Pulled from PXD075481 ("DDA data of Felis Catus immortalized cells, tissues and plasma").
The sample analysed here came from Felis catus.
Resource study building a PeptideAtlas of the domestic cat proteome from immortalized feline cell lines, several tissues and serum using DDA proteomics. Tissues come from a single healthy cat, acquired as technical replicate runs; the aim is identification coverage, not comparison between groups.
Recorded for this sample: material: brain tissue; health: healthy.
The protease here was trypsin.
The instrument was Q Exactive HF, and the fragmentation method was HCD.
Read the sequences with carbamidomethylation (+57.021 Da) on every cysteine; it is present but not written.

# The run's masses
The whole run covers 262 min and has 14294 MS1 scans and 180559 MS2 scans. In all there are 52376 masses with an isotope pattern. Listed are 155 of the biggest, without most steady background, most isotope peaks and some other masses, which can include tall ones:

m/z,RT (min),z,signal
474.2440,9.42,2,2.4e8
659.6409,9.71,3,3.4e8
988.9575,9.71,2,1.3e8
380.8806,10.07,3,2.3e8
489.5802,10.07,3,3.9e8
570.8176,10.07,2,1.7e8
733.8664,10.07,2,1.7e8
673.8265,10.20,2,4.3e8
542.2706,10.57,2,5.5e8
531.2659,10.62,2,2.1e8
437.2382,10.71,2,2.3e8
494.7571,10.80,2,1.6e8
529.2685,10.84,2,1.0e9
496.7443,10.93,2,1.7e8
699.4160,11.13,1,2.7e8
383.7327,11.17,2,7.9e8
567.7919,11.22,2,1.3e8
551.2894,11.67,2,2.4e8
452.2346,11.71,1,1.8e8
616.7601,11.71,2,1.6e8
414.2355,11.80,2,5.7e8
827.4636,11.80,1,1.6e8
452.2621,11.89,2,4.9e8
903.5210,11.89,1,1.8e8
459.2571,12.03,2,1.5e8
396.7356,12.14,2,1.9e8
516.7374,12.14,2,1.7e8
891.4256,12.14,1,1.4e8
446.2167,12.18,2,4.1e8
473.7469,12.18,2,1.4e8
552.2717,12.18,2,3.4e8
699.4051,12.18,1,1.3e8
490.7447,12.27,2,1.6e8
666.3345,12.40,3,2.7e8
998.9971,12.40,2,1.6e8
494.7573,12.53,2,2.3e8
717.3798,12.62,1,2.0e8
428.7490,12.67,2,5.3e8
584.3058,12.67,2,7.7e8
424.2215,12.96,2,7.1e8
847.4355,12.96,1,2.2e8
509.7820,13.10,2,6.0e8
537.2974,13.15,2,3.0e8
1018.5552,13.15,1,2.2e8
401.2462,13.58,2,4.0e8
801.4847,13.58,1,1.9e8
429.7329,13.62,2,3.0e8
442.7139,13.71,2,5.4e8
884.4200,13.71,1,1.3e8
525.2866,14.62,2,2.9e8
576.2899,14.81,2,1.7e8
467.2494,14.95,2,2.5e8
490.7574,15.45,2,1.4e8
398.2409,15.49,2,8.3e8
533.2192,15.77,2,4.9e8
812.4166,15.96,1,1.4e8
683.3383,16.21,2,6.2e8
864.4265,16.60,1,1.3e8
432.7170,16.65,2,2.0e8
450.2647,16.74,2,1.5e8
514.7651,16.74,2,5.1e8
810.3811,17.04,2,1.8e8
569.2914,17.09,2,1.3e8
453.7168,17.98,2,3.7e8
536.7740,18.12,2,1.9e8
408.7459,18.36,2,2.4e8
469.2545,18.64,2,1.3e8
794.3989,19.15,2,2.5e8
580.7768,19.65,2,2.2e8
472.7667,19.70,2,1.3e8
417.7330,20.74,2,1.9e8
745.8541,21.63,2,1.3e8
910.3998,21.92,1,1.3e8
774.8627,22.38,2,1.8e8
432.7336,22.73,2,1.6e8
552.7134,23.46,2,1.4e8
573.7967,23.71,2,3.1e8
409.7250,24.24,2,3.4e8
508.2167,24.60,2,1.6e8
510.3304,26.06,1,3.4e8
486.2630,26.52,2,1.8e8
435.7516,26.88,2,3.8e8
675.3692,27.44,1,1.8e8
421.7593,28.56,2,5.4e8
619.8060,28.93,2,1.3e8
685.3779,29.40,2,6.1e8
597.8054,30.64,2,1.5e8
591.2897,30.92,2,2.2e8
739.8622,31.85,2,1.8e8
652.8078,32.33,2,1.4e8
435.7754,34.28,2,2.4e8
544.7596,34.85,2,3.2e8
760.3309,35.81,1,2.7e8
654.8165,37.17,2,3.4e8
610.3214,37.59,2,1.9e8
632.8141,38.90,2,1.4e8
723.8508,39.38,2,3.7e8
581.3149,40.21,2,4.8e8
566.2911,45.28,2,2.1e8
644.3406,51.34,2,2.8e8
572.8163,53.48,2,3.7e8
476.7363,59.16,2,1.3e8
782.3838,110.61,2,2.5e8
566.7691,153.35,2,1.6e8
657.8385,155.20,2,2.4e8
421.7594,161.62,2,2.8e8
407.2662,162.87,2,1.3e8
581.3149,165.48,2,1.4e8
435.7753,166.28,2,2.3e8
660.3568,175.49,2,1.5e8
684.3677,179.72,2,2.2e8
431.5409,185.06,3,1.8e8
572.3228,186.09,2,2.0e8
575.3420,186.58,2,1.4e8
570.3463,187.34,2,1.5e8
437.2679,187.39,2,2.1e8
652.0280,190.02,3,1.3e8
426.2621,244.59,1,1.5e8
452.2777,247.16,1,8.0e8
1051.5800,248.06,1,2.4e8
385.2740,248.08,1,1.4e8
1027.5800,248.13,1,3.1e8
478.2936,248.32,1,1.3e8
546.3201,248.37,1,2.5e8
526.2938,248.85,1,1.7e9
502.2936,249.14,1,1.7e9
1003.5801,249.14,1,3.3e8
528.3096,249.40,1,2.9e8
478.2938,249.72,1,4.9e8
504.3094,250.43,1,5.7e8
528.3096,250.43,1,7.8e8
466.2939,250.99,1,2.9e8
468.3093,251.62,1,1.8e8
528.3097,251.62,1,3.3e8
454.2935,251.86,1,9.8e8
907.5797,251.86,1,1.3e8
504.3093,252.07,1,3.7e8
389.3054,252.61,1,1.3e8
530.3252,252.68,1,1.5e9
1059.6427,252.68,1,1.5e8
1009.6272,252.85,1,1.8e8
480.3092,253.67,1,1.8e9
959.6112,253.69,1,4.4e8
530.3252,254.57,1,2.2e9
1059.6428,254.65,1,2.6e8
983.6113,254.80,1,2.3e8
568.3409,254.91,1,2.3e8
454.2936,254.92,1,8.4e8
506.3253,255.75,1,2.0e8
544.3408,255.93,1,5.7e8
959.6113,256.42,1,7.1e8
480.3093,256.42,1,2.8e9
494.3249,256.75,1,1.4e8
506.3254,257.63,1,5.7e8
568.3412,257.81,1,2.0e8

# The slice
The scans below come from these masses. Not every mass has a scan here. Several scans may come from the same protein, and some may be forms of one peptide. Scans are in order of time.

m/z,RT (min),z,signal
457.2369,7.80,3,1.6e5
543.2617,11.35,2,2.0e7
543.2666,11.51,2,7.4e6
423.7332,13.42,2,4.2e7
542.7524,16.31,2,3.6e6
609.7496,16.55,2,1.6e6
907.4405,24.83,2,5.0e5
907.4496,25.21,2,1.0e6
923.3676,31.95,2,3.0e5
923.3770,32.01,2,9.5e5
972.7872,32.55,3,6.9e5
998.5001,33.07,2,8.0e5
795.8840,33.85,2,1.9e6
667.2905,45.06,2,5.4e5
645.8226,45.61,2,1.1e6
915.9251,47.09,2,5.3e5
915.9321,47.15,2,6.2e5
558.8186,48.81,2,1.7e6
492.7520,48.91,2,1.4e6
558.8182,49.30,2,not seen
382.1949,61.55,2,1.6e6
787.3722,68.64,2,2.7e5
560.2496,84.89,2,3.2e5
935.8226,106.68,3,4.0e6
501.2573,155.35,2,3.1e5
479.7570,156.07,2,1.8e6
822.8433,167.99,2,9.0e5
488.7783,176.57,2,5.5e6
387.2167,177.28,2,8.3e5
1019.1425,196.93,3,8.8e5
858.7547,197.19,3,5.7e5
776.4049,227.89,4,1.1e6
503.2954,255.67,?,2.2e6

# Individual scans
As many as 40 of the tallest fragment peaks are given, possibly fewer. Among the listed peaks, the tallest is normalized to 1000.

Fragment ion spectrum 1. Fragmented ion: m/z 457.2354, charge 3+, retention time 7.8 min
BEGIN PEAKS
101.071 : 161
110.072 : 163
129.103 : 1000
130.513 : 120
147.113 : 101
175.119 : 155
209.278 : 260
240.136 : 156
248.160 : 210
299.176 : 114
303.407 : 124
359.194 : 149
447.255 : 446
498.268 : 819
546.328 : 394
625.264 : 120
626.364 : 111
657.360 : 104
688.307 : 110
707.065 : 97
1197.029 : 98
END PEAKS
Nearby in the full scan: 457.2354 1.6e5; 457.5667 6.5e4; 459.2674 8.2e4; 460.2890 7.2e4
Call: no peptide assigned

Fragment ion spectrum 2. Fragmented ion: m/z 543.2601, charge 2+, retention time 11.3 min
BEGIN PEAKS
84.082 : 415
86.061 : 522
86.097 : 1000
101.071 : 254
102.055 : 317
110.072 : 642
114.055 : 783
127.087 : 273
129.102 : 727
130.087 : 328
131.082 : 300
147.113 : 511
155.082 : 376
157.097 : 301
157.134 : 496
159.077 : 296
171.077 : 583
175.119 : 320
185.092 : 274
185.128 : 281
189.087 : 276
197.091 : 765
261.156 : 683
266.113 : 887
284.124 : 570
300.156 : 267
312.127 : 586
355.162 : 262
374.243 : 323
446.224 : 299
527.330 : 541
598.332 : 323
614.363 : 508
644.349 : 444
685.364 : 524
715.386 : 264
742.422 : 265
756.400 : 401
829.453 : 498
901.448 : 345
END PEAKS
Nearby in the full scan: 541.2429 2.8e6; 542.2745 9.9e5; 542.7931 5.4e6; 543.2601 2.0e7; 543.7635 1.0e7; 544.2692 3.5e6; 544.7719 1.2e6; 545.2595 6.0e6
Call: EGPAQNDLNK
P(correct): 0.98
From: Bifunctional apoptosis regulator (BFAR, A0ABI7Z3L9)
What each peak is: imm. K-NH3 84.082 | imm. L/I 86.097 | imm. Q 101.071 | a1 102.055 | y1-H2O 129.102 | y1-NH3 130.087 | y1 147.113 | a2 159.077 | y2 261.156 | b3-H2O 266.113 | b3 284.124 | b4 355.162 | y3 374.243
Probable co-eluting peptide: GTPSQSPVVGR, charge 2, m/z 542.79; its peaks: y1 175.119 | y5 527.330 | y6 614.363 | y7 742.422 | y8 829.453

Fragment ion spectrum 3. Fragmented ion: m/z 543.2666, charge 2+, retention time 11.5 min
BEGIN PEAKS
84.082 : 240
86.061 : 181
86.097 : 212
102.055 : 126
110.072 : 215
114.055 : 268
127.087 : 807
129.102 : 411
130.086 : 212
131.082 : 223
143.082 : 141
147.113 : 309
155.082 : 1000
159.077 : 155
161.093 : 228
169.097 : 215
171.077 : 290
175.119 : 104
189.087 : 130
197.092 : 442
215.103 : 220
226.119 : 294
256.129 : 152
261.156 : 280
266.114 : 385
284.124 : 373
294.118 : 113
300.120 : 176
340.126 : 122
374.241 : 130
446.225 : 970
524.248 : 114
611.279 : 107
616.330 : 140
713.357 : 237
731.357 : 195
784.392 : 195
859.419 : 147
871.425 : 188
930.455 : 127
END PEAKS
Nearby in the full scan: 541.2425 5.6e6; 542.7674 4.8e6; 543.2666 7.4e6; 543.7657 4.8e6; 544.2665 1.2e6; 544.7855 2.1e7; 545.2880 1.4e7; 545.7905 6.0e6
The same precursor as scan 2 and at about the same time. Shared peaks include that scan's b3, y1, y2 and y3.
Call: EGPAQNDLNK
P(correct): 0.98
From: Bifunctional apoptosis regulator (BFAR, A0ABI7Z3L9)
What each peak is: imm. K-NH3 84.082 | imm. L/I 86.097 | a1 102.055 | y1-H2O 129.102 | y1-NH3 130.086 | y1 147.113 | a2 159.077 | int(GPA) 226.119 | a3 256.129 | y2 261.156 | b3-H2O 266.114 | b3 284.124 | y3 374.241 | y6-H2O 713.357 | y7-H2O 784.392

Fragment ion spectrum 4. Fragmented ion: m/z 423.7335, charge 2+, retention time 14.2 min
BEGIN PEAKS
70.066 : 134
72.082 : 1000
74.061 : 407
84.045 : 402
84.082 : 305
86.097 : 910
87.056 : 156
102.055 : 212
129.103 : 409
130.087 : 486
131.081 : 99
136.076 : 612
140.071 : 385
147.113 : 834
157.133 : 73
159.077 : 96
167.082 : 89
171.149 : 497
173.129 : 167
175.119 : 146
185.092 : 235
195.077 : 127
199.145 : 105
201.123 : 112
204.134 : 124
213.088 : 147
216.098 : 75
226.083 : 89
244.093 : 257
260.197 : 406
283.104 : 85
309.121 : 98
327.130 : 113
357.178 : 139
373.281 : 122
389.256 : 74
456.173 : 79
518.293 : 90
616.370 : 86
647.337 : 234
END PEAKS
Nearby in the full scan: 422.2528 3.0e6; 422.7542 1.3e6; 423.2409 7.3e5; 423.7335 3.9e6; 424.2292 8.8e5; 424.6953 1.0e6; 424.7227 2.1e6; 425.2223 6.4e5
Call: ETNELLK
P(correct): 0.80
What each peak is: imm. T 74.061 | imm. E-H2O 84.045 | imm. K-NH3 84.082 | imm. L/I 86.097 | imm. N 87.056 | a1 102.055 | y1-H2O 129.103 | y1-NH3 130.087 | y1 147.113 | b2-H2O 213.088 | y2 260.197 | b3-H2O 327.130 | int(NEL) 357.178 | y3 373.281 | b4-H2O 456.173 | y5 616.370

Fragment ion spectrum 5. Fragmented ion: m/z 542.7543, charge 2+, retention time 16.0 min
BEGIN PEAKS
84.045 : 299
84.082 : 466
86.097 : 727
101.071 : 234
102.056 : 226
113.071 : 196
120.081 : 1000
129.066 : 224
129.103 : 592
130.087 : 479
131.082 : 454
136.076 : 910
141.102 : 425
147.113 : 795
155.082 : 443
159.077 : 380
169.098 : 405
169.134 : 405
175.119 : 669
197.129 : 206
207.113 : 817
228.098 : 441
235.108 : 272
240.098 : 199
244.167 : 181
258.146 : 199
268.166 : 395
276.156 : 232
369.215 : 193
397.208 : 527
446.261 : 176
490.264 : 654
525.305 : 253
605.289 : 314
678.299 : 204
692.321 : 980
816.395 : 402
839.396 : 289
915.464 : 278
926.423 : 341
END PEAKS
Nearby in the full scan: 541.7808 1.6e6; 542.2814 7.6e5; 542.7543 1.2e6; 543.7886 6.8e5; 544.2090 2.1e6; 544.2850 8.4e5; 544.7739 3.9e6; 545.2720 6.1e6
Call: ASSFSDSVER
P(correct): 0.99
From: Oxysterol-binding protein (OSBPL1A, A0ABI7WE52)
What each peak is: imm. E-H2O 84.045 | imm. E 102.056 | imm. F 120.081 | a2 131.082 | b2 159.077 | y1 175.119 | b3-H2O 228.098 | y4 490.264 | y5 605.289 | y6 692.321 | y7 839.396 | y8 926.423

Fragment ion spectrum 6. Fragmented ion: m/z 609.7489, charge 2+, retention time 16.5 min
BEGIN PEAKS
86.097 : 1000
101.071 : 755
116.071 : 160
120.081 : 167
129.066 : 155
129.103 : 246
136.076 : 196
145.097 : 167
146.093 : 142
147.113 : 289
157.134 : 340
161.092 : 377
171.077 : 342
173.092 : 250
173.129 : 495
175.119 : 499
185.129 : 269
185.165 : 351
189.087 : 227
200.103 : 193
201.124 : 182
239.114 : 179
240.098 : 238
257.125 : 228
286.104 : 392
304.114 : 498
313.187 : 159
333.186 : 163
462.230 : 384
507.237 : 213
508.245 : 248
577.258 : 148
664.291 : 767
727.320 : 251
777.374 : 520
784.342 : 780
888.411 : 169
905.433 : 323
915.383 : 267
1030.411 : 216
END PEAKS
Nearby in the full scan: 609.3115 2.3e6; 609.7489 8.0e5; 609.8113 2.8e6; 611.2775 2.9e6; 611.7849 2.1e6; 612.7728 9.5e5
Call: TSDMGGYATCR
P(correct): 0.99
From: Isocitrate dehydrogenase [NAD] subunit, mitochondrial (IDH3B, A0ABI7YZI9)
What each peak is: imm. Y 136.076 | a2 161.092 | b2-H2O 171.077 | y1 175.119 | b2 189.087 | b3-H2O 286.104 | b3 304.114 | y4 507.237 | y6 727.320 | y7 784.342 | y8 915.383 | y9 1030.411
Probable co-eluting peptide: LAQQISDEASR, charge 2, m/z 609.32; its peaks: b2 185.129 | b3 313.187 | y3 333.186 | y4 462.230 | y5 577.258 | y6 664.291 | y7 777.374 | y8 905.433

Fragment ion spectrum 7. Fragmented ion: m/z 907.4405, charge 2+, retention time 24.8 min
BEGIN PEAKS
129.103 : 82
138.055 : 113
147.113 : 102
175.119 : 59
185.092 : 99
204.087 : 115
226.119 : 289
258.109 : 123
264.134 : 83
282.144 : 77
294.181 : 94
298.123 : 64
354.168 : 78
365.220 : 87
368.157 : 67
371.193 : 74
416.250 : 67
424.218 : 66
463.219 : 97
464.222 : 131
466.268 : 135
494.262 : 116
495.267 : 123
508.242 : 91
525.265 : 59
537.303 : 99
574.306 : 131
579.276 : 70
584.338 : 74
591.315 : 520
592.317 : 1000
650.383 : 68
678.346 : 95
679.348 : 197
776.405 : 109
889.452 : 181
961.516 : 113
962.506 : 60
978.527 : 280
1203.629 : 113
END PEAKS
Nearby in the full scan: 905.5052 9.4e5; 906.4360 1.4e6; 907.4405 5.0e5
Call: QGAEPQPQPPEAPAPTAK
P(correct): 0.90
From: Shroom family member 2 (SHROOM2, A0ABI7VWX5)
What each peak is: y1-H2O 129.103 | y1 147.113 | b4-H2O 368.157 | y4 416.250 | y6 584.338 | y10 978.527 | y12 1203.629

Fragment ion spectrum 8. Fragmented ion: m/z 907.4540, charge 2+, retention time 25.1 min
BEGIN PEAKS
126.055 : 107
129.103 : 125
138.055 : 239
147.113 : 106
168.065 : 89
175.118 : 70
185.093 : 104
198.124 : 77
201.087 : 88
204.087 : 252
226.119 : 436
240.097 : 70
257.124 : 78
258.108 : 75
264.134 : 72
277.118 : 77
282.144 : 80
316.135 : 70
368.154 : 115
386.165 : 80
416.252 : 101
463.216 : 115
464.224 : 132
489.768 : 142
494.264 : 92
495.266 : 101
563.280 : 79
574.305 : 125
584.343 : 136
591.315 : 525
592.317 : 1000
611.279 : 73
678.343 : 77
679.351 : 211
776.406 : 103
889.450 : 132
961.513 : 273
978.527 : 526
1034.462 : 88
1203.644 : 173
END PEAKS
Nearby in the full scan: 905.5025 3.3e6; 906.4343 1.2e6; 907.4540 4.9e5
The same precursor as scan 7 and at about the same time. Shared peaks include that scan's y1, y4, y6, y10 and y12.
Call: QGAEPQPQPPEAPAPTAK
P(correct): 0.90
From: Shroom family member 2 (SHROOM2, A0ABI7VWX5)
What each peak is: y1-H2O 129.103 | y1 147.113 | b3-NH3 240.097 | b3 257.124 | int(GAE) 258.108 | b4-H2O 368.154 | b4 386.165 | y4 416.252 | y10^2 489.768 | int(PPEAPA) 563.280 | y6 584.343 | b6 611.279 | y10-NH3 961.513 | y10 978.527 | y12 1203.644

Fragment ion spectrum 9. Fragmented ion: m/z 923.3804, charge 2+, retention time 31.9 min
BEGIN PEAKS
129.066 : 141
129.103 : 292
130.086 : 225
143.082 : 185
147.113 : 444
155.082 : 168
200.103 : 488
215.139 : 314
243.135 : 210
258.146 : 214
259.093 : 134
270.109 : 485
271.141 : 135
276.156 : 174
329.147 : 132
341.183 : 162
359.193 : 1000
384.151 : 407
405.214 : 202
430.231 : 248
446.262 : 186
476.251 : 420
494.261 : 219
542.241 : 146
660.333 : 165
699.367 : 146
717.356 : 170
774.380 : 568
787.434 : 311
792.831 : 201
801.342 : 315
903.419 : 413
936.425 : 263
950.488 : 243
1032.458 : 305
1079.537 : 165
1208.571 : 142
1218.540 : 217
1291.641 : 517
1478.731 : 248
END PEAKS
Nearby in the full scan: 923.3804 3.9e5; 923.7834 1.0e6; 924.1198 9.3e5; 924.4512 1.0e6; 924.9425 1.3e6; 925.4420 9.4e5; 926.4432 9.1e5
Call: EDPGDNWEEGGGGGGGVEK
P(correct): 0.99
From: CDV3 homolog (CDV3, A0ABI8A2U5)
What each peak is: y1-H2O 129.103 | y1-NH3 130.086 | y1 147.113 | y2-H2O 258.146 | int(DPG) 270.109 | int(GGGV) 271.141 | y2 276.156 | int(PGDN) 384.151 | y8 660.333 | y9 717.356 | y10 774.380 | y17-NH3^2 792.831 | y17^2 801.342 | y11 903.419 | y12 1032.458 | y13 1218.540

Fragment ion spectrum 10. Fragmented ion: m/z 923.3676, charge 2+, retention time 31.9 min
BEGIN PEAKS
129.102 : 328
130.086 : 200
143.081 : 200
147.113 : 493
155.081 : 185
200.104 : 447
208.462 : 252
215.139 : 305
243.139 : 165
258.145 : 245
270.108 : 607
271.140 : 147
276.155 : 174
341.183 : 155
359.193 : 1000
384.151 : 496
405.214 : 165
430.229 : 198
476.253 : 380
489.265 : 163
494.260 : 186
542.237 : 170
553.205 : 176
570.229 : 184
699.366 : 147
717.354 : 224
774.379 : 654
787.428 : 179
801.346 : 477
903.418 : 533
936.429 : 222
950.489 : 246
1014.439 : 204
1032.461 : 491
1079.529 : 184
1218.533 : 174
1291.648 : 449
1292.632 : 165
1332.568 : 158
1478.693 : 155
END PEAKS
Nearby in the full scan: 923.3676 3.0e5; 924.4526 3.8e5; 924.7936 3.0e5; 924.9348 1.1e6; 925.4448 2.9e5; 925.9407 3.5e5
The same precursor as scan 9 and at about the same time. Recurring here: that scan's y1, y2, y9, y10, y11, y12, y13 and y17^2.
Call: EDPGDNWEEGGGGGGGVEK
P(correct): 0.90
From: CDV3 homolog (CDV3, A0ABI8A2U5)
What each peak is: y1-H2O 129.102 | y1-NH3 130.086 | y1 147.113 | y2-H2O 258.145 | int(DPG) 270.108 | int(GGGV) 271.140 | y2 276.155 | int(PGDN) 384.151 | y5 489.265 | int(PGDNW) 570.229 | y9 717.354 | y10 774.379 | y17^2 801.346 | y11 903.418 | y12-H2O 1014.439 | y12 1032.461 | y13 1218.533 | y14 1332.568

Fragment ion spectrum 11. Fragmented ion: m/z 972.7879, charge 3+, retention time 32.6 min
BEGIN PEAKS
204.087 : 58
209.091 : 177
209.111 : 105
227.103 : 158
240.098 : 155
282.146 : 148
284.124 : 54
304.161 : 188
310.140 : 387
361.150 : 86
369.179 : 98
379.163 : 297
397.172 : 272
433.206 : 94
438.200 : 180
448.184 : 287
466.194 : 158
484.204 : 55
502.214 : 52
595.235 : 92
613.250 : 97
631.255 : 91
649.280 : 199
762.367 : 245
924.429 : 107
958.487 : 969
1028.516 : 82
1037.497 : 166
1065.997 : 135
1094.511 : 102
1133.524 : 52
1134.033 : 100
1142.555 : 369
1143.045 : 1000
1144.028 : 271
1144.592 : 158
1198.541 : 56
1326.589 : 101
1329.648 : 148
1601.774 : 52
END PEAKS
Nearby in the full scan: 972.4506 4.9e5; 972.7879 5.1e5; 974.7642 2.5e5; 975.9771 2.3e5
Call: EPTSSEPGGPEGTSSN[Deamidated]AGEGKPVLSEEER at M+1
P(correct): 0.85
From: UBX domain protein 1 (UBXN1, A0ABI8ARQ3)
What each peak is: b2-H2O 209.091 | b2 227.103 | int(EPG) 284.124 | y2 304.161 | b3-H2O 310.140 | b4-H2O 397.172 | y3 433.206 | int(PGGPE) 438.200 | b5-H2O 484.204 | b5 502.214 | b6-H2O 613.250 | b6 631.255 | y5 649.280 | y6 762.367 | y18^2 924.429 | y8 958.487 | y20^2 1037.497 | y21^2 1065.997 | y22^2 1094.511 | b24^2 1134.033 | y23^2 1143.045 | y24-H2O^2 1198.541 | y12 1329.648

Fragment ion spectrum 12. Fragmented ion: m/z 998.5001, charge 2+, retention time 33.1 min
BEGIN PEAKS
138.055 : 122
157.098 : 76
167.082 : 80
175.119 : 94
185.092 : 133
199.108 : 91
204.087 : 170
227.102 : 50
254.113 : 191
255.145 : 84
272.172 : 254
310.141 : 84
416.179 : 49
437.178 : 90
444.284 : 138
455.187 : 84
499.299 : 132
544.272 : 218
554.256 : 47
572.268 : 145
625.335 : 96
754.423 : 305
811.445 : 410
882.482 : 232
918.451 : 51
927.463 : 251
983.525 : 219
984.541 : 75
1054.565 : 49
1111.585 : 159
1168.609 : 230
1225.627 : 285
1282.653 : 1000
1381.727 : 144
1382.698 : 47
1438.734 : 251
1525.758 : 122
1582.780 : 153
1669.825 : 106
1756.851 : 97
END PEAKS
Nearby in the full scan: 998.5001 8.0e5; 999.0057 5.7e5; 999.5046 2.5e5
Call: AAPSSGSGVGGGGATAGPGTGGLPR
P(correct): 0.99
From: Translocase of outer mitochondrial membrane 70 (TOMM70, A0ABI7X7H0)
What each peak is: int(GV) 157.098 | int(PS-H2O) 167.082 | y1 175.119 | int(PS) 185.092 | y2-NH3 255.145 | y2 272.172 | int(PSSGS) 416.179 | y5 499.299 | y8 754.423 | y9 811.445 | y10 882.482 | y23-H2O^2 918.451 | y23^2 927.463 | y11 983.525 | y12 1054.565 | y13 1111.585 | y14 1168.609 | y15 1225.627 | y16 1282.653 | y17 1381.727 | y18 1438.734 | y19 1525.758 | y20 1582.780 | y21 1669.825 | y22 1756.851

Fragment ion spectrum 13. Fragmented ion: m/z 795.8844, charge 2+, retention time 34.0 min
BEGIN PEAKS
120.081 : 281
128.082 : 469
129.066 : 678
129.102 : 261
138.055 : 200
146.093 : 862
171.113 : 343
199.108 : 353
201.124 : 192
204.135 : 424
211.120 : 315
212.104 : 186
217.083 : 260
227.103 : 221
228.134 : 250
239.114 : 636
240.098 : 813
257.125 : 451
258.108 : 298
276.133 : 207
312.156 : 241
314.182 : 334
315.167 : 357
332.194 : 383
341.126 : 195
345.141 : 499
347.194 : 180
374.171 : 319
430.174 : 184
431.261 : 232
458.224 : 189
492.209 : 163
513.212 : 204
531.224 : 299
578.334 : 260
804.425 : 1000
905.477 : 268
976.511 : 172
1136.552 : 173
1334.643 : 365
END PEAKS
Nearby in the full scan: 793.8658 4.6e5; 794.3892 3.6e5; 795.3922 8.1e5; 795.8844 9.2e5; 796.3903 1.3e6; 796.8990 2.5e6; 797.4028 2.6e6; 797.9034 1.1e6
Call: QQPTCATPEFVQGK
P(correct): 0.99
From: Ig-like domain-containing protein (LINGO1, A0ABI7YFD7)
What each peak is: imm. F 120.081 | y1-H2O 129.102 | int(PT-CO) 171.113 | int(PT) 199.108 | y2 204.135 | int(PE) 227.103 | int(VQ) 228.134 | b2-H2O 239.114 | b2-NH3 240.098 | b2 257.125 | y3-H2O 314.182 | y3-NH3 315.167 | y3 332.194 | int(PEF) 374.171 | int(PTCA) 430.174 | y4 431.261 | int(PTCAT) 531.224 | y5 578.334 | y7 804.425 | y8 905.477 | y9 976.511 | y10 1136.552 | y12 1334.643

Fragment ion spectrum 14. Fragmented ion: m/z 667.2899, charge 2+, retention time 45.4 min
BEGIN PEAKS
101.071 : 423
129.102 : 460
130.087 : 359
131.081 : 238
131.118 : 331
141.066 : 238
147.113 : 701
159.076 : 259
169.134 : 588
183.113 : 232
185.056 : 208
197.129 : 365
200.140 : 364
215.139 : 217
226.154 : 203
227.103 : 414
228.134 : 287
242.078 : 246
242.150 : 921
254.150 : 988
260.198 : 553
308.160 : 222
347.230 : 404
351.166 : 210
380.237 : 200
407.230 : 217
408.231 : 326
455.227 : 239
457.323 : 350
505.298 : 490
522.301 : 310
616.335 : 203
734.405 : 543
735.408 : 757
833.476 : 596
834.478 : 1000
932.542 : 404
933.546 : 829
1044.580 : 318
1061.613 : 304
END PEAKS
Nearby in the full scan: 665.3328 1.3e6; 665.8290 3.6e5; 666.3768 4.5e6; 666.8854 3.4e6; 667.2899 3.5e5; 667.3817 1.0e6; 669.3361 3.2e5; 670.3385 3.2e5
Call: DSGASPSGFSYMK
P(correct): 0.60
From: Shroom family member 2 (SHROOM2, A0ABI7VWX5), if the peptide is right
What each peak is: y1-H2O 129.102 | y1-NH3 130.087 | y1 147.113 | b2-H2O 185.056 | b3-H2O 242.078
Probable co-eluting peptide: GTIQVVTQGTSLK, charge 2, m/z 666.38; its peaks: b2 159.076 | y2 260.198 | y3 347.230 | y5 505.298 | y7 734.405 | y8 833.476 | y9 932.542

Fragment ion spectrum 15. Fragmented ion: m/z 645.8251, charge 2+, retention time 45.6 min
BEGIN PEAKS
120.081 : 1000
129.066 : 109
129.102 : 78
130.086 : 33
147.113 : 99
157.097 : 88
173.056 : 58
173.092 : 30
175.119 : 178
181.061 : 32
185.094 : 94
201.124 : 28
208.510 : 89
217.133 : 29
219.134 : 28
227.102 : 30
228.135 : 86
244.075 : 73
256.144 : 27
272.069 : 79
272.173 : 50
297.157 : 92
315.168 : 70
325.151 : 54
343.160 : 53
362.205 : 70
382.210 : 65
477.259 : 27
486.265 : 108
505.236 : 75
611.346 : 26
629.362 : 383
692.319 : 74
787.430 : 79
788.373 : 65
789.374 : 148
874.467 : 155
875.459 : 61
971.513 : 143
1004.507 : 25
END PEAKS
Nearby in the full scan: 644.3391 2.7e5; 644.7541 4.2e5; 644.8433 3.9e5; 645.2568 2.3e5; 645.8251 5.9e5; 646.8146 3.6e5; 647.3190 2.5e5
Call: DGFPSGTPGLNTK
P(correct): 0.99
From: non-specific serine/threonine protein kinase (PAK2, A0ABI7XA10)
What each peak is: imm. F 120.081 | y1-H2O 129.102 | y1-NH3 130.086 | y1 147.113 | int(PS-CO) 157.097 | b2 173.056 | int(PS) 185.094 | int(LN) 228.135 | int(PSGT) 343.160 | y3 362.205 | int(PGLN) 382.210 | y10-H2O^2 477.259 | y10^2 486.265 | y6-H2O 611.346 | y6 629.362 | y8 787.430 | y9 874.467 | y10 971.513

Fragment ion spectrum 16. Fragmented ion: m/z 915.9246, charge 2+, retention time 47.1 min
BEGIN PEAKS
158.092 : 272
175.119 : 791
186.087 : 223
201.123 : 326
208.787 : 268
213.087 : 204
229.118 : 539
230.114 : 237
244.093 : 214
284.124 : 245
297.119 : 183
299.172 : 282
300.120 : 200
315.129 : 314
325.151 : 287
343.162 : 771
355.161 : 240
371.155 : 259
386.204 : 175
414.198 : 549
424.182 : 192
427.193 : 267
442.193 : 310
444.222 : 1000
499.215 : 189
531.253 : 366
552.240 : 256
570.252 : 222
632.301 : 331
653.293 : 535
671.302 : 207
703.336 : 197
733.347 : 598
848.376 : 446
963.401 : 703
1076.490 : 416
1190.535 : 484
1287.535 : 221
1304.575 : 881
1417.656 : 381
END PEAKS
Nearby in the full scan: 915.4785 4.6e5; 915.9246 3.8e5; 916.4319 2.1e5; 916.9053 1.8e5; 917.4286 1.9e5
Call: VENALNNLDDTTSPGDR
P(correct): 0.99
From: Shroom family member 2 (SHROOM2, A0ABI7VWX5)
What each peak is: y1-NH3 158.092 | y1 175.119 | int(NA) 186.087 | a2 201.123 | b2 229.118 | int(EN) 244.093 | int(ENA-H2O) 297.119 | int(NAL) 299.172 | int(ENA) 315.129 | b3-H2O 325.151 | b3 343.162 | a4 386.204 | b4 414.198 | y4-NH3 427.193 | y4 444.222 | y5 531.253 | y6 632.301 | y7 733.347 | y8 848.376 | y9 963.401 | y10 1076.490 | y11 1190.535 | y12-NH3 1287.535 | y12 1304.575 | y13 1417.656

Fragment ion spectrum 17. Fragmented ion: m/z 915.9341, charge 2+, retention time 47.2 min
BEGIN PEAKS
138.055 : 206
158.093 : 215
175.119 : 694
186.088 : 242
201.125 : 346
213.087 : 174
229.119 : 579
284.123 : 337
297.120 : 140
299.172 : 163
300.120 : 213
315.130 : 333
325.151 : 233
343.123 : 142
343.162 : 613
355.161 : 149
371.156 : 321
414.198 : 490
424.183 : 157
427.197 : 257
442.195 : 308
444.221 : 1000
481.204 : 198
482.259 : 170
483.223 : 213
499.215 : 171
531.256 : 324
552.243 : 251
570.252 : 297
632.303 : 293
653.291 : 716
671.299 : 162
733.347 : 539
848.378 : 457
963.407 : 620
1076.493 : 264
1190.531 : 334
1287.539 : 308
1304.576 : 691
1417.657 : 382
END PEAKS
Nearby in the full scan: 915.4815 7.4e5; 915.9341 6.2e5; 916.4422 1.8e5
The same precursor as scan 16 and at about the same time. The peaks in common include that scan's y6, y7, y8, y9, y10, y11, y12 and y13.
Call: VENALNNLDDTTSPGDR
P(correct): 0.99
From: Shroom family member 2 (SHROOM2, A0ABI7VWX5)
What each peak is: y1-NH3 158.093 | y1 175.119 | int(NA) 186.088 | a2 201.125 | b2 229.119 | int(ENA-H2O) 297.120 | int(NAL) 299.172 | int(ENA) 315.130 | b3-H2O 325.151 | b3 343.162 | b4 414.198 | y4-NH3 427.197 | y4 444.221 | y5 531.256 | y6 632.303 | y7 733.347 | y8 848.378 | y9 963.407 | y10 1076.493 | y11 1190.531 | y12-NH3 1287.539 | y12 1304.576 | y13 1417.657

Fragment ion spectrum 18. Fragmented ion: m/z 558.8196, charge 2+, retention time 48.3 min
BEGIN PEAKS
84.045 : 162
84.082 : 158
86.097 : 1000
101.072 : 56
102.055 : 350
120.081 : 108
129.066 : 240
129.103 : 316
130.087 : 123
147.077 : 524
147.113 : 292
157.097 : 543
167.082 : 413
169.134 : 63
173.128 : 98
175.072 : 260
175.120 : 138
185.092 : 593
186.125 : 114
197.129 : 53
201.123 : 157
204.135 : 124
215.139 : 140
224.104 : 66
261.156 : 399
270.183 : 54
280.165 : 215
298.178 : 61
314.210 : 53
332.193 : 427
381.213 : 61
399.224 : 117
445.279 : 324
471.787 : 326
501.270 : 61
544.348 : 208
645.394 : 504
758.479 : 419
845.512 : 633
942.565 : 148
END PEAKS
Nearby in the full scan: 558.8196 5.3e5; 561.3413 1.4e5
Call: SSPSLTVLAGGK
P(correct): 0.99
From: Multifunctional fusion protein (ALDH4A1, A0ABI7YPM2)
What each peak is: imm. K-NH3 84.082 | imm. L/I 86.097 | int(AG-CO) 101.072 | int(AG) 129.066 | y1-H2O 129.103 | y1-NH3 130.087 | a2 147.077 | y1 147.113 | int(SP-CO) 157.097 | int(SP-H2O) 167.082 | int(SL-CO) 173.128 | b2 175.072 | int(SP) 185.092 | y2-H2O 186.125 | int(LT-H2O) 197.129 | int(SL) 201.123 | y2 204.135 | int(LT) 215.139 | y3 261.156 | int(PSL-H2O) 280.165 | int(PSL) 298.178 | int(LTV) 314.210 | y4 332.193 | int(PSLT) 399.224 | y5 445.279 | y10^2 471.787 | y6 544.348 | y7 645.394 | y8 758.479 | y9 845.512 | y10 942.565

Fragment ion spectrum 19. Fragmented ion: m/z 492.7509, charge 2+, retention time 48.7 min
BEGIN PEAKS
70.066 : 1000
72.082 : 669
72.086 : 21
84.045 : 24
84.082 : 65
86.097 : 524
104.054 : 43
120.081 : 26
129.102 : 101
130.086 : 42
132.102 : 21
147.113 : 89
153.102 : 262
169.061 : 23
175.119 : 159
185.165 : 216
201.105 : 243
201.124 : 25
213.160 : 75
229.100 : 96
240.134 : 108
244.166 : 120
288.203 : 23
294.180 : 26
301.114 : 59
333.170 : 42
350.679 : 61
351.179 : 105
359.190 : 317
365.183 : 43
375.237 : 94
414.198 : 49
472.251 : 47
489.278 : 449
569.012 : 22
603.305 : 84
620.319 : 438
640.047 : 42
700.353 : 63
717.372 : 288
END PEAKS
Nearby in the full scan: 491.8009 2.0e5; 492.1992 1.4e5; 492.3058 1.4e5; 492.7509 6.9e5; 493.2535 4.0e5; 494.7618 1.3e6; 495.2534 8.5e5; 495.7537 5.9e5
Call: [Gln->pyro-Glu]-QGVPMNSLR
P(correct): 0.99
From: Ubiquitin-like domain-containing protein (PGF, A0ABI7ZJ33)
What each peak is: imm. P 70.066 | imm. V 72.082 | a1 84.045 | imm. L/I 86.097 | imm. M 104.054 | b2 169.061 | y1 175.119 | int(PM-CO) 201.105 | int(SL) 201.124 | int(PM) 229.100 | a3 240.134 | y2 288.203 | y6-NH3^2 350.679 | y6^2 359.190 | b4 365.183 | y3 375.237 | y4-NH3 472.251 | y4 489.278 | y5 620.319 | y6 717.372

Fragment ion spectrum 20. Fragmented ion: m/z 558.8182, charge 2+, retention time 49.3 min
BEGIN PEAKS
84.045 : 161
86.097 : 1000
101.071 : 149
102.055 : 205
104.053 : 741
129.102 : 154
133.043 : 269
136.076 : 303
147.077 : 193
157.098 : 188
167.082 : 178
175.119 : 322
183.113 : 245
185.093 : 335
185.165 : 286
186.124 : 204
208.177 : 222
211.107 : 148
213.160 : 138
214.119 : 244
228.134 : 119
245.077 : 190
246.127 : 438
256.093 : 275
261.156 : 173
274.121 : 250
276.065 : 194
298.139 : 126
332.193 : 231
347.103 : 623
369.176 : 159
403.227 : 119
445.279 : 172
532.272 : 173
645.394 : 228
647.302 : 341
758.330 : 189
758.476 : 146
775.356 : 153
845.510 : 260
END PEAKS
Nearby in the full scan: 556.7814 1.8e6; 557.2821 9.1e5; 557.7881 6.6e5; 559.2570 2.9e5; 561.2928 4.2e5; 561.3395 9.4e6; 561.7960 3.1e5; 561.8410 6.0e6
Same precursor as scan 18. Shared peaks include scan 18's y3, y4, y5, y7, y8 and y9.
Call: SSPSLTVLAGGK
P(correct): 0.99
From: Multifunctional fusion protein (ALDH4A1, A0ABI7YPM2)
What each peak is: imm. L/I 86.097 | y1-H2O 129.102 | a2 147.077 | y2-H2O 186.124 | y3 261.156 | y4 332.193 | y5 445.279 | y7 645.394 | y8 758.476 | y9 845.510

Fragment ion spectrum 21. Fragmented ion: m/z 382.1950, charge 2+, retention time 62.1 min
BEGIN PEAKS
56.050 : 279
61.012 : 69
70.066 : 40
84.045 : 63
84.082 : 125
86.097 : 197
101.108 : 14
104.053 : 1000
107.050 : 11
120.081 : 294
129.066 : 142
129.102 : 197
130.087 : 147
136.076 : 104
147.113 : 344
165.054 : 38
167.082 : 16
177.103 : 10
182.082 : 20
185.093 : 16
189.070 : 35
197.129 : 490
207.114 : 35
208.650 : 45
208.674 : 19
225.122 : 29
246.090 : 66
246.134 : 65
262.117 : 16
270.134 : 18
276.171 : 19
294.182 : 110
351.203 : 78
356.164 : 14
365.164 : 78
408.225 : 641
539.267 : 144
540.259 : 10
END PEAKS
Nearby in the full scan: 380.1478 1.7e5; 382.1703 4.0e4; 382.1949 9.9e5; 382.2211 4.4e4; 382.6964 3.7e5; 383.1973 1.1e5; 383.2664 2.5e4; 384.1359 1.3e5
Call: [Gln->pyro-Glu]-QIMGGFK
P(correct): 0.99
From: Protein kinase C and casein kinase substrate in neurons protein 1 (PACSIN1, A0ABI8A013)
What each peak is: a1 84.045 | imm. K-NH3 84.082 | imm. L/I 86.097 | imm. K 101.108 | imm. M 104.053 | imm. F 120.081 | y1-H2O 129.102 | y1-NH3 130.087 | y1 147.113 | int(MG) 189.070 | a2 197.129 | b2-H2O 207.114 | b2 225.122 | int(MGG) 246.090 | int(GGF) 262.117 | y5^2 270.134 | y2-H2O 276.171 | y2 294.182 | y3 351.203 | b3 356.164 | y4 408.225 | y5 539.267

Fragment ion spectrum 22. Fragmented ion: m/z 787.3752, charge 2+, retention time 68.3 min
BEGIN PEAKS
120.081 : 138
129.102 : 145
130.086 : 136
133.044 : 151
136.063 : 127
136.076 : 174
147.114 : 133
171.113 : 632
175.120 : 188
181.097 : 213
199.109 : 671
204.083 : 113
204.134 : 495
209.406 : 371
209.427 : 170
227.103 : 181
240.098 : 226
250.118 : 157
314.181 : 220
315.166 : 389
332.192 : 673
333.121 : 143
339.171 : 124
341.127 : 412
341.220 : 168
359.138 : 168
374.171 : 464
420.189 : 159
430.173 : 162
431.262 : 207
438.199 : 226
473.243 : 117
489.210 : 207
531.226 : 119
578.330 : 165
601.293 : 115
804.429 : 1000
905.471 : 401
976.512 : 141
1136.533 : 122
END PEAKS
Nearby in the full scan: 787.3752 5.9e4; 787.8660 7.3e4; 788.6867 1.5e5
Relative to scan 13, this peptide measures about 17.02 Da lighter. The peaks in common include scan 13's y2, y3, y4, y5, y7, y8, y9 and y10.
Call: [Gln->pyro-Glu]-QQPTCATPEFVQGK
P(correct): 0.99
From: Ig-like domain-containing protein (LINGO1, A0ABI7YFD7)
What each peak is: imm. F 120.081 | y1-H2O 129.102 | y1-NH3 130.086 | imm. C(cam) 133.044 | y1 147.114 | int(PT-CO) 171.113 | int(PT-H2O) 181.097 | int(PT) 199.109 | y2 204.134 | int(PE) 227.103 | b2 240.098 | y3-H2O 314.181 | y3-NH3 315.166 | y3 332.192 | int(TCA) 333.121 | int(PTC-H2O) 341.127 | int(PTC) 359.138 | int(PEF) 374.171 | b4-H2O 420.189 | int(PTCA) 430.173 | y4 431.262 | b4 438.199 | int(PEFV) 473.243 | int(PTCAT) 531.226 | y5 578.330 | y7 804.429 | y8 905.471 | y9 976.512 | y10 1136.533

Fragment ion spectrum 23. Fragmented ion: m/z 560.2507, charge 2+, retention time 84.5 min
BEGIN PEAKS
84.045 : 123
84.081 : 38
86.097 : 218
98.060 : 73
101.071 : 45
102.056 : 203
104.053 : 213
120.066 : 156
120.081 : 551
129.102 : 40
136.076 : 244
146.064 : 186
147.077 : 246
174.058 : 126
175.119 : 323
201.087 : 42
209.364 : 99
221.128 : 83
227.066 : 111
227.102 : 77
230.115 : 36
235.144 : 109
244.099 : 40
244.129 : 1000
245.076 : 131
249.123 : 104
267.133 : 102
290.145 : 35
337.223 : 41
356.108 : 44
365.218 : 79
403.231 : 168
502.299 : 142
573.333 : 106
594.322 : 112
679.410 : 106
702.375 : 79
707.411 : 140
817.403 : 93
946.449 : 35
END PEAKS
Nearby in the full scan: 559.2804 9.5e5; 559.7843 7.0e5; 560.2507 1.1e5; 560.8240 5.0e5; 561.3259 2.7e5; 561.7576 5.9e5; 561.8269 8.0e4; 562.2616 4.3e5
Call: [Acetyl]-MEDEAVLDR
P(correct): 0.99
From: Anion exchange protein (SLC4A4, A0ABI7XV37)
What each peak is: imm. E-H2O 84.045 | imm. L/I 86.097 | imm. E 102.056 | imm. M 104.053 | a1 146.064 | b1 174.058 | y1 175.119 | y2 290.145 | y3 403.231 | y4 502.299 | y5 573.333 | y6 702.375 | y7 817.403 | y8 946.449

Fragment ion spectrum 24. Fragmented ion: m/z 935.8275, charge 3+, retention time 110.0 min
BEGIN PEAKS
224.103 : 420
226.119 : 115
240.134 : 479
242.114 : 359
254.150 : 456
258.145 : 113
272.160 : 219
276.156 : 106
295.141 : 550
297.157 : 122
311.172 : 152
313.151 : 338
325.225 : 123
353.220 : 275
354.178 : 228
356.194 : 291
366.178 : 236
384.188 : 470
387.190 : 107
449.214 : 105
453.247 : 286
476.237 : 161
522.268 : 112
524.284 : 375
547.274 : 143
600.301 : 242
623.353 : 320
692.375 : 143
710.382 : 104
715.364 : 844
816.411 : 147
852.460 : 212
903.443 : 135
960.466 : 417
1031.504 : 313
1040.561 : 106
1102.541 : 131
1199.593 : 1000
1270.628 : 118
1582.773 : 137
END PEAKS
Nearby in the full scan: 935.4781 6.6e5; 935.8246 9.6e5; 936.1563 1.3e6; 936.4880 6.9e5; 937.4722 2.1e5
Call: unknown

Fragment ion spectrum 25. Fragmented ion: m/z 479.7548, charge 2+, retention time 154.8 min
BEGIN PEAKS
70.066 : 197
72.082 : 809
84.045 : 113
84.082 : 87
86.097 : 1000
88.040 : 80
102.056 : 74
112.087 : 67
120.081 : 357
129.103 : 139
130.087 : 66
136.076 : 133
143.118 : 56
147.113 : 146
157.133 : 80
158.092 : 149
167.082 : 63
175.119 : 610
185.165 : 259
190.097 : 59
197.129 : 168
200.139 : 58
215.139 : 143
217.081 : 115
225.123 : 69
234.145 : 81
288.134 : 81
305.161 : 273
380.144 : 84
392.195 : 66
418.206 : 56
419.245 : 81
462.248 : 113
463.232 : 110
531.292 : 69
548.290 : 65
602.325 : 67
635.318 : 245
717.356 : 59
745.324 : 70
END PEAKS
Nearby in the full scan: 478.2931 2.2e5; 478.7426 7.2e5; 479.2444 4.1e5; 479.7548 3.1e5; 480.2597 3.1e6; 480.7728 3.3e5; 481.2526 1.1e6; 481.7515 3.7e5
Call: [Gln->pyro-Glu]-QIVSEMLR
P(correct): 0.99
From: AP-2 complex subunit alpha (AP2A1, A0ABI7ZEH1)
What each peak is: imm. V 72.082 | a1 84.045 | imm. L/I 86.097 | imm. E 102.056 | imm. R-NH3 112.087 | y1-NH3 158.092 | y1 175.119 | a2 197.129 | int(SE) 217.081 | b2 225.123 | y3 419.245 | y4 548.290 | y5 635.318 | y6-NH3 717.356

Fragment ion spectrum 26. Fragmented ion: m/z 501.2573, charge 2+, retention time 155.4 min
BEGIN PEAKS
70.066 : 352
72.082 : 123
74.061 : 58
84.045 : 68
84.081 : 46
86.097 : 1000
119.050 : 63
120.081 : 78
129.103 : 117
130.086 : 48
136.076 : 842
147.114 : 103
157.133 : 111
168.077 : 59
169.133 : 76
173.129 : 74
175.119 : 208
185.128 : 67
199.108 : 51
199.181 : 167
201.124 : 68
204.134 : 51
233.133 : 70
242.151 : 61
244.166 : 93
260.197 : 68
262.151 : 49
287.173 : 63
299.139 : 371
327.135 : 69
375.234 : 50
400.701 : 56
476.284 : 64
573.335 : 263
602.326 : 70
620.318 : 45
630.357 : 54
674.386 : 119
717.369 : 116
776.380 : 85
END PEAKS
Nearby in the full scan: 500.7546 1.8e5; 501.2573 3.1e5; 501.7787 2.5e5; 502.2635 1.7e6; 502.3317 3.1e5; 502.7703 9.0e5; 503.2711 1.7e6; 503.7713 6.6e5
Call: YYTPTISR at M+1
P(correct): 0.90
Also possible: QGVPMNSLR, 0.05
The fragments do not clearly separate these candidates.
From: Proteasome subunit beta (PSMB2, A0A2D0UJY9)
What each peak is for the first candidate: imm. P 70.066 | imm. T 74.061 | imm. L/I 86.097 | imm. Y 136.076 | int(IS-CO) 173.129 | y1 175.119 | int(TP) 199.108 | int(IS) 201.124 | y2 262.151 | y5^2 287.173 | a2 299.139 | b2 327.135 | y3 375.234 | y4 476.284 | y5 573.335 | y6 674.386

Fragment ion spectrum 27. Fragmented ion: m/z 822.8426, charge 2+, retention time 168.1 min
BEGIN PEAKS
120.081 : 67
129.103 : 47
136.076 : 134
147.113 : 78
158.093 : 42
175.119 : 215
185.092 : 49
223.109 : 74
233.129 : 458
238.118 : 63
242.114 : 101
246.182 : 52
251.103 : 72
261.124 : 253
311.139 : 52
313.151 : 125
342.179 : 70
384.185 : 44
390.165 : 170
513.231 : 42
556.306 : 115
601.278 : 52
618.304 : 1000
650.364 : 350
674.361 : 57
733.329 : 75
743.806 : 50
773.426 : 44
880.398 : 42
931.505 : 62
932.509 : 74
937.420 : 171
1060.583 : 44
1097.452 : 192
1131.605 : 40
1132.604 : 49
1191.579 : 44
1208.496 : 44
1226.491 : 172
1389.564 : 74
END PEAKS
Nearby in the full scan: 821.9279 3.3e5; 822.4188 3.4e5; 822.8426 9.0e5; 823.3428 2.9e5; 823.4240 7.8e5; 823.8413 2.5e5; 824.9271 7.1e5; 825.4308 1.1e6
Call: ASPYECGFDPMGSAR
P(correct): 0.99
From: NADH-ubiquinone oxidoreductase chain 3 (MT-ND3, P48912)
What each peak is: imm. F 120.081 | imm. Y 136.076 | y1-NH3 158.093 | y1 175.119 | int(SP) 185.092 | int(PY-CO) 233.129 | b3-H2O 238.118 | int(PY) 261.124 | int(PYE) 390.165 | y6-NH3 601.278 | y6 618.304 | y7 733.329 | y13^2 743.806 | y8 880.398 | y9 937.420 | y10 1097.452 | y11 1226.491 | y12 1389.564

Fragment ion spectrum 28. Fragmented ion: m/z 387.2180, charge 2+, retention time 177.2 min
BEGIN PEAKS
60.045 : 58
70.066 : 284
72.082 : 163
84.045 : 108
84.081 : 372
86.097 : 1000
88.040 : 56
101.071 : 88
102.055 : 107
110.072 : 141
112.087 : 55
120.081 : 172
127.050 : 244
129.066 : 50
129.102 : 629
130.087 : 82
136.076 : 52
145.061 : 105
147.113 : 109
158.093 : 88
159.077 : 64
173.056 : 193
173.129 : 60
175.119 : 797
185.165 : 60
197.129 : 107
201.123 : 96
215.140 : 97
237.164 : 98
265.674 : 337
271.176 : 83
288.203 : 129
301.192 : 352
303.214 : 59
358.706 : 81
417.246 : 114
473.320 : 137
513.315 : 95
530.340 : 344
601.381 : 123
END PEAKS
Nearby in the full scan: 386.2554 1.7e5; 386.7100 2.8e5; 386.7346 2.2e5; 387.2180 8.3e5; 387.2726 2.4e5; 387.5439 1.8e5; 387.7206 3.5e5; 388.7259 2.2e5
Call: GDAGGLKR
P(correct): 0.99
From: Translocase of outer mitochondrial membrane 70 (TOMM70, A0ABI7X7H0)
What each peak is: imm. K-NH3 84.081 | imm. L/I 86.097 | imm. D 88.040 | int(AG-CO) 101.071 | imm. R-NH3 112.087 | int(AG) 129.066 | a2 145.061 | y1-NH3 158.093 | b2 173.056 | y1 175.119 | y4^2 237.164 | y5^2 265.674 | y6^2 301.192 | y2 303.214 | y7^2 358.706 | y4 473.320 | y5-NH3 513.315 | y5 530.340 | y6 601.381

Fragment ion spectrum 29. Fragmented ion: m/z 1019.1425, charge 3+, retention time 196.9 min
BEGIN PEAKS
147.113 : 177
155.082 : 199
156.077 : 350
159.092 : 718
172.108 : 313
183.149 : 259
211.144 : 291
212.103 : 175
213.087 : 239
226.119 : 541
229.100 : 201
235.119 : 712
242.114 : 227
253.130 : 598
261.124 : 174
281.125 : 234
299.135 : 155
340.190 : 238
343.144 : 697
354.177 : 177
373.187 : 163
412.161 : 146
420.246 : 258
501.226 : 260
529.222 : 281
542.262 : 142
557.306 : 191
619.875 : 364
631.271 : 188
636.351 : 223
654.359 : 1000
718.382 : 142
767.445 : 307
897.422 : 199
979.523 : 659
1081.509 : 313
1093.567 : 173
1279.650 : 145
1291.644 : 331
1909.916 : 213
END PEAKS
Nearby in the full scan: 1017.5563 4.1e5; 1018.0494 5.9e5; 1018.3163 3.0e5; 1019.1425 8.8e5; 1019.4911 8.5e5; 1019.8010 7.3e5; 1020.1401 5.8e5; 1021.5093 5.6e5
Call: STSGPGMPMNWPQFEEWNPDLPHTATK
P(correct): 0.90
From: Protein kinase C and casein kinase substrate in neurons protein 1 (PACSIN1, A0ABI8A013)
What each peak is: y1 147.113 | imm. W 159.092 | int(GPG) 212.103 | int(SGP) 242.114 | int(SGPG) 299.135 | int(PMN) 343.144 | int(PQF) 373.187 | y4 420.246 | int(PMNW) 529.222 | y5 557.306 | int(PQFEE) 631.271 | y6-H2O 636.351 | y6 654.359 | y7 767.445 | y9 979.523 | y10 1093.567 | y11 1279.650 | y16 1909.916

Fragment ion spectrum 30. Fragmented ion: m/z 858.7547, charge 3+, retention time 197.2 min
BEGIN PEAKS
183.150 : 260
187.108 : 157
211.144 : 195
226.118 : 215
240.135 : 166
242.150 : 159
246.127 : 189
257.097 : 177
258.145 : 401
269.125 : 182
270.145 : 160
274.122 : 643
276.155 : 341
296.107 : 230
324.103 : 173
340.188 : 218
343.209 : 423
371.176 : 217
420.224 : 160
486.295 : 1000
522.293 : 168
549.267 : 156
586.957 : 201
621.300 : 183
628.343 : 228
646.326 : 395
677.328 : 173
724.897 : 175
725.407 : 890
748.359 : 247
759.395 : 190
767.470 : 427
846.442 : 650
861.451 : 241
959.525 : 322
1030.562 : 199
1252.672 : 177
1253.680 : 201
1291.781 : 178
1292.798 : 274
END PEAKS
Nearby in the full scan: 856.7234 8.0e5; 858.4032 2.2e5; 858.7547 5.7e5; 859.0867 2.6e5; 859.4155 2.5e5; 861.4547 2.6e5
Call: AGKYEQAIQCYTEAISLCPIEK at M+2
P(correct): 0.90
Also possible: AGKYEQAIQ[Deamidated]CYTEAISLCPIEK at M+1, 0.05
Deamidation and a 13C precursor both add about 1 Da.
From: Translocase of outer mitochondrial membrane 70 (TOMM70, A0ABI7X7H0)
What each peak is for the first candidate: int(PI-CO) 183.150 | int(PI) 211.144 | b3-NH3 240.135 | int(IQ) 242.150 | int(LC-CO) 246.127 | y2-H2O 258.145 | int(LC) 274.122 | y2 276.155 | int(CY-CO) 296.107 | int(CY) 324.103 | int(PIE) 340.188 | int(LCP) 371.176 | b4 420.224 | y4 486.295 | b5 549.267 | y5 646.326 | b6 677.328 | b7 748.359 | y7 846.442 | b8 861.451 | y8 959.525 | y9 1030.562

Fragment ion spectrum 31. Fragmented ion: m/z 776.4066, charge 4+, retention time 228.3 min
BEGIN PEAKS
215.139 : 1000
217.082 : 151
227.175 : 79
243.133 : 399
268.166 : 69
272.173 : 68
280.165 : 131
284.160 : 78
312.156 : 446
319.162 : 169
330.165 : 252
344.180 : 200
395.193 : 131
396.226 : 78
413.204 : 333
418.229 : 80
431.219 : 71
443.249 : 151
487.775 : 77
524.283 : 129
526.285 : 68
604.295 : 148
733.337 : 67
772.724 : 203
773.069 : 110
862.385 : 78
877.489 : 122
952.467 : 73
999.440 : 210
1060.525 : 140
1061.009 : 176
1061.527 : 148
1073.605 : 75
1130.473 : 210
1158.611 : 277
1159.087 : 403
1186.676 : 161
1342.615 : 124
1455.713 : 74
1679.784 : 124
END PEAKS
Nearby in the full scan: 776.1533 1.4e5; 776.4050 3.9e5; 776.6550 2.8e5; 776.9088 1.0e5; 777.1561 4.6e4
Call: TIESILEPVAQQISHLVIMHEEGEVDGK at M+1
P(correct): 0.70
Also possible: TIESILEPVAQ[Deamidated]QISHLVIMHEEGEVDGK, 0.10; TIESILEPVAQQ[Deamidated]ISHLVIMHEEGEVDGK, 0.05
From: Vinculin (A0ABI7ZZK2)
What each peak is for the first candidate: b2 215.139 | int(ES) 217.082 | int(IL) 227.175 | int(IE) 243.133 | int(PVA) 268.166 | int(IES-H2O) 312.156 | y3 319.162 | int(IES) 330.165 | b3 344.180 | int(PVAQ) 396.226 | b4-H2O 413.204 | y4 418.229 | b4 431.219 | int(IESI) 443.249 | int(PVAQQ) 524.283 | b5-H2O 526.285 | y6 604.295 | y7 733.337 | y21^3 772.724 | y8 862.385 | y17-NH3^2 952.467 | y9 999.440 | y19^2 1060.525 | y10 1130.473 | y12 1342.615 | y13 1455.713 | y15 1679.784

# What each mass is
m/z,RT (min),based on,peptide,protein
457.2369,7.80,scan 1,unlabelled,-
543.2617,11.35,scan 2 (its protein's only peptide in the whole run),EGPAQNDLNK,BFAR (rests on one peptide)
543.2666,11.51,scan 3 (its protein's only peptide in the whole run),EGPAQNDLNK,BFAR (rests on one peptide)
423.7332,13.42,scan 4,ETNELLK (uncertain),-
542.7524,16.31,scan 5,ASSFSDSVER,OSBPL1A
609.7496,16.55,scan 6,TSDMGGYATCR,IDH3B
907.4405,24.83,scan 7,QGAEPQPQPPEAPAPTAK,SHROOM2
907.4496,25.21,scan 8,QGAEPQPQPPEAPAPTAK,SHROOM2
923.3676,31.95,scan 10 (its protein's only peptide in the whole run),EDPGDNWEEGGGGGGGVEK,CDV3 (rests on one peptide)
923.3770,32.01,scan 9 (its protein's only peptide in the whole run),EDPGDNWEEGGGGGGGVEK,CDV3 (rests on one peptide)
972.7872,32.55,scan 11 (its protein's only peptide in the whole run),EPTSSEPGGPEGTSSN[Deamidated]AGEGKPVLSEEER at M+1,UBXN1 (rests on one peptide)
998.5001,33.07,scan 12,AAPSSGSGVGGGGATAGPGTGGLPR,TOMM70
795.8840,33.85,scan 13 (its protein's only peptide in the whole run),QQPTCATPEFVQGK,LINGO1 (rests on one peptide)
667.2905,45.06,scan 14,DSGASPSGFSYMK (uncertain),"SHROOM2, if the peptide is right"
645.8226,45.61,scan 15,DGFPSGTPGLNTK,PAK2
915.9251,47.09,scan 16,VENALNNLDDTTSPGDR,SHROOM2
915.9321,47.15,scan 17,VENALNNLDDTTSPGDR,SHROOM2
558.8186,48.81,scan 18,SSPSLTVLAGGK,ALDH4A1
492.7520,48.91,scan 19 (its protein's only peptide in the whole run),[Gln->pyro-Glu]-QGVPMNSLR,PGF (rests on one peptide)
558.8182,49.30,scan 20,SSPSLTVLAGGK,ALDH4A1
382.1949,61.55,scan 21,[Gln->pyro-Glu]-QIMGGFK,PACSIN1
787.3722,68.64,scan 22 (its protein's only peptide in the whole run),[Gln->pyro-Glu]-QQPTCATPEFVQGK,LINGO1 (rests on one peptide)
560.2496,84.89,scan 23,[Acetyl]-MEDEAVLDR,SLC4A4
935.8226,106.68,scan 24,unlabelled,-
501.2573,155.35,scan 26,YYTPTISR at M+1,PSMB2
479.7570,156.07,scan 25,[Gln->pyro-Glu]-QIVSEMLR,AP2A1
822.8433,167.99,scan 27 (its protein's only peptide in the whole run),ASPYECGFDPMGSAR,MT-ND3 (rests on one peptide)
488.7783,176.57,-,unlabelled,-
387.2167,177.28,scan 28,GDAGGLKR,TOMM70
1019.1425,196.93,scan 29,STSGPGMPMNWPQFEEWNPDLPHTATK,PACSIN1
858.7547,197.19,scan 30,AGKYEQAIQCYTEAISLCPIEK at M+2,TOMM70
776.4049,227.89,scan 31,TIESILEPVAQQISHLVIMHEEGEVDGK at M+1 (modification uncertain),Vinculin (A0ABI7ZZK2)
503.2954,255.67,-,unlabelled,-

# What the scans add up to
- Scans 7, 8, 16 and 17: 2 peptides of Shroom family member 2 (SHROOM2, A0ABI7VWX5). These scans cover residues 1264-1281 and 1501-1517 of its 1605 residues. Scan 14 may belong here too.
- Scans 12, 28 and 30: 3 peptides of Translocase of outer mitochondrial membrane 70 (TOMM70, A0ABI7X7H0). These scans cover residues 15-39, 73-80 and 128-149 of its 609 residues.
- Scans 21 and 29: 2 peptides of Protein kinase C and casein kinase substrate in neurons protein 1 (PACSIN1, A0ABI8A013). These scans cover residues 124-130 and 289-315 of its 444 residues.